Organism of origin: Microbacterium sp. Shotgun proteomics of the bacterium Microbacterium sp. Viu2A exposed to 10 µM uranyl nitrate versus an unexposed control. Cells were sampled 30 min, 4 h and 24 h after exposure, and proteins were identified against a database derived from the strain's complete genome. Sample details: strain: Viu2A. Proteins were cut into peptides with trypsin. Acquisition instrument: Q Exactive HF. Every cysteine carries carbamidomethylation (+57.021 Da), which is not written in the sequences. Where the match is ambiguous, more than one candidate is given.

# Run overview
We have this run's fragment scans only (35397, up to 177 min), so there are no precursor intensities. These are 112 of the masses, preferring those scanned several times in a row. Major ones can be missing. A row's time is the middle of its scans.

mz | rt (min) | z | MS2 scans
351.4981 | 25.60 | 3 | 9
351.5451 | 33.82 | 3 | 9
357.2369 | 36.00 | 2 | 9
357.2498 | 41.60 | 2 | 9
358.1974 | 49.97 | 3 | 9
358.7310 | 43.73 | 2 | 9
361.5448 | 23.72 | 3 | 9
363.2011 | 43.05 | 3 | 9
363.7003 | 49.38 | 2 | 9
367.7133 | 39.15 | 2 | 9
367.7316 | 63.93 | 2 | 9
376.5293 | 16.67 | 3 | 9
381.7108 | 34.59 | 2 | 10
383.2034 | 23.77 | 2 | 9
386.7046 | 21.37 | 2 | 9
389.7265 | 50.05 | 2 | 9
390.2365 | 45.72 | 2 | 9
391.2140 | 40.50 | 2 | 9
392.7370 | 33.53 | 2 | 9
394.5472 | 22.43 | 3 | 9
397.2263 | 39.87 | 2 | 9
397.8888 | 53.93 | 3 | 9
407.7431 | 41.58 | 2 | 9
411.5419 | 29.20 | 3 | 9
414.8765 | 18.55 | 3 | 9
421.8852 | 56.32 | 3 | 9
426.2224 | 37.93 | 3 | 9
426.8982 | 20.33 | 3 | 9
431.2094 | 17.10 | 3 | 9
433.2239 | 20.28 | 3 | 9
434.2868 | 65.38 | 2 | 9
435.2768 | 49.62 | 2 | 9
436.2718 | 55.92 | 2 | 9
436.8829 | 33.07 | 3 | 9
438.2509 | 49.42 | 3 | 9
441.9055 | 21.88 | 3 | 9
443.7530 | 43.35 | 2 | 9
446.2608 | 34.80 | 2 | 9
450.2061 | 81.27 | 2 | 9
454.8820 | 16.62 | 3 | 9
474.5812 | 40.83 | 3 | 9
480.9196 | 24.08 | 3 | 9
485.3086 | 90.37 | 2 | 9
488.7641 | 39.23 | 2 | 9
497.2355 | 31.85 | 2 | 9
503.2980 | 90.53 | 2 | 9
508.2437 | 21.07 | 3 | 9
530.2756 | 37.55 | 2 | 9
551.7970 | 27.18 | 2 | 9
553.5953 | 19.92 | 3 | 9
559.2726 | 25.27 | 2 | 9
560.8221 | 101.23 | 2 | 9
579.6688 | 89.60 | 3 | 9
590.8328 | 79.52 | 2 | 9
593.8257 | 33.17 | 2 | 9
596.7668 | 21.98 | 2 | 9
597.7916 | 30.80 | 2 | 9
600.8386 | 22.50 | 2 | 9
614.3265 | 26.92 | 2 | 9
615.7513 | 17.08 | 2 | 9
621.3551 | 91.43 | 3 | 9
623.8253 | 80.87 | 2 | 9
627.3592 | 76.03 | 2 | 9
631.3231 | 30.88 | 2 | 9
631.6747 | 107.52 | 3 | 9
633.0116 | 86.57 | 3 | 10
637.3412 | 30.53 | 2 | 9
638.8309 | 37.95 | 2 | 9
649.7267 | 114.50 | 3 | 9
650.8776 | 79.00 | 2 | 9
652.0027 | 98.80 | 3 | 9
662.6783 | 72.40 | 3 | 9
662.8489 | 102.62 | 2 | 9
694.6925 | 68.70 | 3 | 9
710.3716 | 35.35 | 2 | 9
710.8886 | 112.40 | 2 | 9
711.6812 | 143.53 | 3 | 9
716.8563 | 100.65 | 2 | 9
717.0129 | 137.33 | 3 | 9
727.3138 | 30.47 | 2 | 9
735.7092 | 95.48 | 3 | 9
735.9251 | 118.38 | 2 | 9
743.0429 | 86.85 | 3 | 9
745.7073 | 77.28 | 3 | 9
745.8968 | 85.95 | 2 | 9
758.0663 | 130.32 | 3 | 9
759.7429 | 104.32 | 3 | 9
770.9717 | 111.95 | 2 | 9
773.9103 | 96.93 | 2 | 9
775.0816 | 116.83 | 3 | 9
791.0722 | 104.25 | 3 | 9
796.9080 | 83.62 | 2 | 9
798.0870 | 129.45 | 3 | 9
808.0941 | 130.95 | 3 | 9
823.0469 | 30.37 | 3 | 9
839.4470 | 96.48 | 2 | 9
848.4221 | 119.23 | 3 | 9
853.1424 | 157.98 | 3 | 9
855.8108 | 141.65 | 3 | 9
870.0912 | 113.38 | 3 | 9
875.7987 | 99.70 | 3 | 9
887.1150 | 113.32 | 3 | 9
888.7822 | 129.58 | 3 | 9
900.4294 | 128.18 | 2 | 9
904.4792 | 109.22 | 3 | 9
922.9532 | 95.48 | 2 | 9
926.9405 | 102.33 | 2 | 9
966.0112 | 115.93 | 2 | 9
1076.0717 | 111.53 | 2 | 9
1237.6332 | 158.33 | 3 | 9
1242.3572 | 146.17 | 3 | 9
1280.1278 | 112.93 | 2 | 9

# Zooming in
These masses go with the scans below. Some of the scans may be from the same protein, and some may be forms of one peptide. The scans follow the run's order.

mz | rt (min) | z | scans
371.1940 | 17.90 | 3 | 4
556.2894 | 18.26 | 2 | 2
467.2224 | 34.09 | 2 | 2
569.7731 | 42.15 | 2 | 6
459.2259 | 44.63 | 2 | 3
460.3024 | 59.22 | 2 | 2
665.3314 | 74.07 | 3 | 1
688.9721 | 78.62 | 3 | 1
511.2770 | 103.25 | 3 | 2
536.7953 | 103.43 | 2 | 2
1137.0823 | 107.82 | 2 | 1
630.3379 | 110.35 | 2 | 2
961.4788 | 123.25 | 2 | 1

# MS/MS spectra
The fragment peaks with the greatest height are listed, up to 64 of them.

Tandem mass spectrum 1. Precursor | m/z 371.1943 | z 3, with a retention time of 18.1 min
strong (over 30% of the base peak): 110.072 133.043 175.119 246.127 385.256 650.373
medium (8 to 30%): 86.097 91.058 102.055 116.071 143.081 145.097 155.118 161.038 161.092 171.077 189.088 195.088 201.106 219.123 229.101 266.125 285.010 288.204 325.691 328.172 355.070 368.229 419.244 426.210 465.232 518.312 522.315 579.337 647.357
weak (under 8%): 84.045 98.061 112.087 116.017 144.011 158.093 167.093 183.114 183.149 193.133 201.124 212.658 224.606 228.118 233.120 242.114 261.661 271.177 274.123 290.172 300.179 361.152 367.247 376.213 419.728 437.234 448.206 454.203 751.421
Ion assignments: y1 +R = 175.119 | y2 +I = 288.204 | y3 +P = 385.256 | y3 2+ = 193.133 | y4 +H = 522.315 | y4 2+ = 261.661 | y5 +G = 579.337 | y5 2+ = 290.172 | y6 +A = 650.373 | y6 2+ = 325.691 | y7 +T = 751.421 | y7 2+ = 376.213 | y8 2+ +S = 419.728 | b2 +CL = 274.123 | b3 +S = 361.152 | y1-NH3 = 158.093 | y2-NH3 = 271.177 | y3-H2O = 367.247 | y3-NH3 = 368.229 | a1 = 133.043 | a2 = 246.127 | int(ST-CO) = 161.092 | int(GH-CO) = 167.093 | int(ST-H2O) = 171.077 | int(LS-H2O) = 183.114 | int(ST) = 189.088 | int(GH) = 195.088 | int(LS) = 201.124 | int(AGH) = 266.125 | immonium L/I = 86.097 | immonium H = 110.072 | immonium R-NH3 = 112.087
Candidates:
  CLSTAGHPIR (confidence 99%)
Another precursor seems to contribute: RGNHEVMIR, charge 3, m/z 371.20; its peaks: b3 = 328.172 | y3 = 419.244 | b4 = 465.232 | y4 = 518.312 | y5 = 647.357

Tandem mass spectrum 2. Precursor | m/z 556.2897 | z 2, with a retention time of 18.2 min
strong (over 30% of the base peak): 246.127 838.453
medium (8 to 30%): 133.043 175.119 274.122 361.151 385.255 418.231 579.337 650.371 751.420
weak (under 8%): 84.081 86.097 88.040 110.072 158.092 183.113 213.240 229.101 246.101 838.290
Same neutral mass as scan 1, at another charge and at about the same time. The peaks in common include scan 1's b2, b3, y1, y3, y5, y6 and y7.
Ion assignments: y1 +R = 175.119 | y3 +PI = 385.255 | y5 +GH = 579.337 | y6 +A = 650.371 | y7 +T = 751.420 | y8 +S = 838.453 | b2 +CL = 274.122 | b3 +S = 361.151 | y1-NH3 = 158.092 | a1 = 133.043 | a2 = 246.127 | immonium L/I = 86.097 | immonium H = 110.072
Candidates:
  CLSTAGHPIR (confidence 99%)

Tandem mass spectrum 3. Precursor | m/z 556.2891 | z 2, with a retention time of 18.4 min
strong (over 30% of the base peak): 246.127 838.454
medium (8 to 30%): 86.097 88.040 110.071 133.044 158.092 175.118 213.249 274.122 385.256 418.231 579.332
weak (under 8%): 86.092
Same precursor as scan 2 and at about the same time. Shared peaks include scan 2's b2, y1, y3, y5 and y8.
Ion assignments: y1 +R = 175.118 | y3 +PI = 385.256 | y5 +GH = 579.332 | y8 +STA = 838.454 | b2 +CL = 274.122 | y1-NH3 = 158.092 | a1 = 133.044 | a2 = 246.127 | immonium L/I = 86.097 | immonium H = 110.071
Candidates:
  CLSTAGHPIR (confidence 90%)

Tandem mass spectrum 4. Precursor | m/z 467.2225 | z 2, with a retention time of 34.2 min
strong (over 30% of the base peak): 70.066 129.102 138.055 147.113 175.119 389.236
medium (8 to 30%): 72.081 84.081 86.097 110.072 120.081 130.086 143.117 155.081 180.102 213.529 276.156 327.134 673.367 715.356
Ion assignments: y1 +K = 147.113 | y2 +E = 276.156 | y3 +I = 389.236 | y5 +YY = 715.356 | y1-H2O = 129.102 | y1-NH3 = 130.086 | b2-CH4SO = 155.081 | immonium K-NH3 = 84.081 | immonium L/I = 86.097
Candidates:
  AM[Oxidation]YYIEK (confidence 99%)

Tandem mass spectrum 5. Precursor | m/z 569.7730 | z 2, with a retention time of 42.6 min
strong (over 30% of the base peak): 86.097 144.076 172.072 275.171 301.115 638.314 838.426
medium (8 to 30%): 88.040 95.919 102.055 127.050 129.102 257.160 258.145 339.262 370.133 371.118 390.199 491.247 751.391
Ion assignments: y2 +QK = 275.171 | y3 +D = 390.199 | y4 +T = 491.247 | y5 +F = 638.314 | y6 +I = 751.391 | y7 +S = 838.426 | b2 +NG = 172.072 | b3 +E = 301.115 | y1-H2O = 129.102 | y2-H2O = 257.160 | y2-NH3 = 258.145 | b4-H2O = 370.133 | b4-NH3 = 371.118 | a2 = 144.076 | immonium L/I = 86.097 | immonium D = 88.040 | immonium E = 102.055
Candidates:
  NGESIFTDQK (confidence 99%)

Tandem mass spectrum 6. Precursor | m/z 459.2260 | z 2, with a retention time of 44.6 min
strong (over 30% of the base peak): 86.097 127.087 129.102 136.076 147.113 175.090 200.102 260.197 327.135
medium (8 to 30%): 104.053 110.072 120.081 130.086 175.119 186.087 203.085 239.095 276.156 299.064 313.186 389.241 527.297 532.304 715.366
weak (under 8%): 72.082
Relative to scan 4, the neutral mass is about 15.99 Da lighter. The peaks in common include that scan's y1, y2, y3 and y5.
Ion assignments: y1 +K = 147.113 | y2 +E = 276.156 | y3 +I = 389.241 | y5 +YY = 715.366 | b2 +AM = 203.085 | y1-H2O = 129.102 | y1-NH3 = 130.086 | a2 = 175.090 | immonium L/I = 86.097 | immonium M = 104.053 | immonium Y = 136.076
Candidates:
  AMYYIEK (confidence 98%)

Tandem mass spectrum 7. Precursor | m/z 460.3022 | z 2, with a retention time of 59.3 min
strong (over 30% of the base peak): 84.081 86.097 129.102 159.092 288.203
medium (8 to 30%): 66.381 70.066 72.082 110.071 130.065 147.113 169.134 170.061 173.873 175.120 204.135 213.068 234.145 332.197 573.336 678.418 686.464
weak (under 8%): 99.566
Ion assignments: y1 +K = 147.113 | y2 +S = 234.145 | y6 = 678.418 | b6 = 686.464 | y1-H2O = 129.102 | immonium K-NH3 = 84.081 | immonium L/I = 86.097
Candidates:
  KLALFLSK (confidence 90%)

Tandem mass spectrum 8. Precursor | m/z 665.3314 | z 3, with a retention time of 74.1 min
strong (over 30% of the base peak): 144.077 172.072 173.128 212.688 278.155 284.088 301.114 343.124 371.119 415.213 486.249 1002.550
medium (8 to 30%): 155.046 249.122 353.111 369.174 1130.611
Compared with scan 5, this peptide measures about 855.44 Da heavier. Recurring here: scan 5's b2 and b3. Shifted by that mass: scan 5's y2 to 1130.611 (y9 here).
Ion assignments: y2 +MK = 278.155 | y3 +H = 415.213 | y4 +A = 486.249 | y8 = 1002.550 | y9 +Q = 1130.611 | b2 +NG = 172.072 | b3 +E = 301.114 | b2-NH3 = 155.046 | b3-NH3 = 284.088 | b4-NH3 = 371.119 | a2 = 144.077 | int(FT) = 249.122
Candidates:
  NGESIFTDQKQFLAHMK (confidence 90%)

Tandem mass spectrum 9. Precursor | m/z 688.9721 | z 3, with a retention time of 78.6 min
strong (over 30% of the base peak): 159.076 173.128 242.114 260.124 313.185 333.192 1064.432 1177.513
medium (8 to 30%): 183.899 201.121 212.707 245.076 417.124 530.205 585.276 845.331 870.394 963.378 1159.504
Ion assignments: y2 +WK = 333.192 | y4 +HD = 585.276 | y7 +CSM = 963.378 | y8 +T = 1064.432 | y9 +L = 1177.513 | b2 +TG = 159.076 | b3 +T = 260.124 | y9-H2O = 1159.504 | b3-H2O = 242.114 | int(TV-CO) = 173.128 | int(TV) = 201.121 | int(DE) = 245.076 | int(DEDG) = 417.124
Candidates:
  TGTVDEDGILTCSMHDWK (confidence 90%)

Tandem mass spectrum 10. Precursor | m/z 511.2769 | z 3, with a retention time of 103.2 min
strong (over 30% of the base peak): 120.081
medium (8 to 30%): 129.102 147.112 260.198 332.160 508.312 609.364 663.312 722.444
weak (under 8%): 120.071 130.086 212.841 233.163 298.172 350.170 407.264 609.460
Ion assignments: y1 +K = 147.112 | y2 +L = 260.198 | y3 +F = 407.264 | y4 +T = 508.312 | y5 +T = 609.364 | y6 +L = 722.444 | b6 = 663.312 | b6 2+ = 332.160 | y1-H2O = 129.102 | y1-NH3 = 130.086 | int(TTF) = 350.170 | immonium F = 120.081
Candidates:
  SGKFNEFLTTFLK (confidence 99%)

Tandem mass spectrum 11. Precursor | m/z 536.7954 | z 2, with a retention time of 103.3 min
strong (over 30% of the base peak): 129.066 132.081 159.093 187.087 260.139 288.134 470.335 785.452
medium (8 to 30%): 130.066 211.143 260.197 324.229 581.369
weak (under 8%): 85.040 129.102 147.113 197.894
Ion assignments: y1 +K = 147.113 | y2 +L = 260.197 | y4 +PL = 470.335 | y6 +WE = 785.452 | b2 +TW = 288.134 | y1-H2O = 129.102 | y5-H2O = 581.369 | a2 = 260.139 | int(PL) = 211.143 | int(PLL) = 324.229 | immonium W = 159.093
Candidates:
  TWWEPLLK (confidence 99%)

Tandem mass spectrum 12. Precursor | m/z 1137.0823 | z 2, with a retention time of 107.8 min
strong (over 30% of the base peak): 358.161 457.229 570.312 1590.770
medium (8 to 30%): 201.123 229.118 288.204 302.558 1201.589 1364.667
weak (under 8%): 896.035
Ion assignments: y2 +IR = 288.204 | y11 = 1364.667 | y13 +PE = 1590.770 | b2 +DI = 229.118 | b3 +E = 358.161 | b4 +V = 457.229 | b5 +L = 570.312 | a2 = 201.123
Candidates:
  DIEVLLPEYPTDDLEKDIR (confidence 90%)

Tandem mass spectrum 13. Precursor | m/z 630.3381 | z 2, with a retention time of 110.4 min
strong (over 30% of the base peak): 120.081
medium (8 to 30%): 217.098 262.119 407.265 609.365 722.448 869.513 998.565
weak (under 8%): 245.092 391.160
Relative to scan 10, the neutral mass is about 272.15 Da lighter. The peaks in common include that scan's y3, y5 and y6. Moved by the same mass: scan 10's b6 to 391.160 (b3 here).
Ion assignments: y3 +FLK = 407.265 | y5 +TT = 609.365 | y6 +L = 722.448 | y7 +F = 869.513 | y8 +E = 998.565 | b2 +FN = 262.119 | b3 +E = 391.160 | b2-NH3 = 245.092 | immonium F = 120.081
Candidates:
  FNEFLTTFLK (confidence 99%)

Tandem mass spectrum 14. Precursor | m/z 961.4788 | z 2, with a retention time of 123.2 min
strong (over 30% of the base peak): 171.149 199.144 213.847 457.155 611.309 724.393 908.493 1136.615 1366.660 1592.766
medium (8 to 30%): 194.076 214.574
Ion assignments: y5 = 611.309 | y6 +I = 724.393 | y8 +AI = 908.493 | y10 +LD = 1136.615 | y12 +DD = 1366.660 | y14 +PE = 1592.766 | b2 +VV = 199.144 | a2 = 171.149 | int(PEDD) = 457.155
Candidates:
  VVMPEDDLDAIITEYAK (confidence 90%)

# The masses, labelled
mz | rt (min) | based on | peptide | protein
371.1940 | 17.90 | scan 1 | CLSTAGHPIR | Iron-sulfur cluster-binding protein, RIESKE family (A0A4Y4B5T9)
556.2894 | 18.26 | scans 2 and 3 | CLSTAGHPIR | Iron-sulfur cluster-binding protein, RIESKE family (A0A4Y4B5T9)
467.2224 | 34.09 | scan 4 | AM[Oxidation]YYIEK | Iron-sulfur cluster-binding protein, RIESKE family (A0A4Y4B5T9)
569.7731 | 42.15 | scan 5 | NGESIFTDQK | Iron-sulfur cluster-binding protein, RIESKE family (A0A4Y4B5T9)
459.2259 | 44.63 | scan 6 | AMYYIEK | Iron-sulfur cluster-binding protein, RIESKE family (A0A4Y4B5T9)
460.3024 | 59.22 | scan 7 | KLALFLSK | Coenzyme F420-0:L-glutamate ligase (A0ACD4BAV2)
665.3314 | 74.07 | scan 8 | NGESIFTDQKQFLAHMK | Iron-sulfur cluster-binding protein, RIESKE family (A0A4Y4B5T9)
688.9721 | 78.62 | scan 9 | TGTVDEDGILTCSMHDWK | Iron-sulfur cluster-binding protein, RIESKE family (A0A4Y4B5T9)
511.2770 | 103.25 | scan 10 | SGKFNEFLTTFLK | Iron-sulfur cluster-binding protein, RIESKE family (A0A4Y4B5T9)
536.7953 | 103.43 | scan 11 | TWWEPLLK | Iron-sulfur cluster-binding protein, RIESKE family (A0A4Y4B5T9)
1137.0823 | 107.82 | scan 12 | DIEVLLPEYPTDDLEKDIR | Iron-sulfur cluster-binding protein, RIESKE family (A0A4Y4B5T9)
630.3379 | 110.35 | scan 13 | FNEFLTTFLK | Iron-sulfur cluster-binding protein, RIESKE family (A0A4Y4B5T9)
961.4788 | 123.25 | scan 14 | VVMPEDDLDAIITEYAK | Coenzyme F420-0:L-glutamate ligase (A0ACD4BAV2)

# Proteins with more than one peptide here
- Scans 1, 2, 3, 4, 5, 6, 8, 9, 10, 11, 12 and 13: 9 peptides of Iron-sulfur cluster-binding protein, RIESKE family (F6W70_08500, A0A4Y4B5T9, Microbacterium maritypicum). These scans cover residues 77-95, 204-210, 239-255, 335-342, 418-430, 475-492 and 500-509 of its 525 residues.
- Scans 7 and 14: 2 peptides of Coenzyme F420-0:L-glutamate ligase (NMQ05_08385, A0ACD4BAV2, Microbacterium maritypicum). These scans cover residues 28-44 and 77-84 of its 231 residues.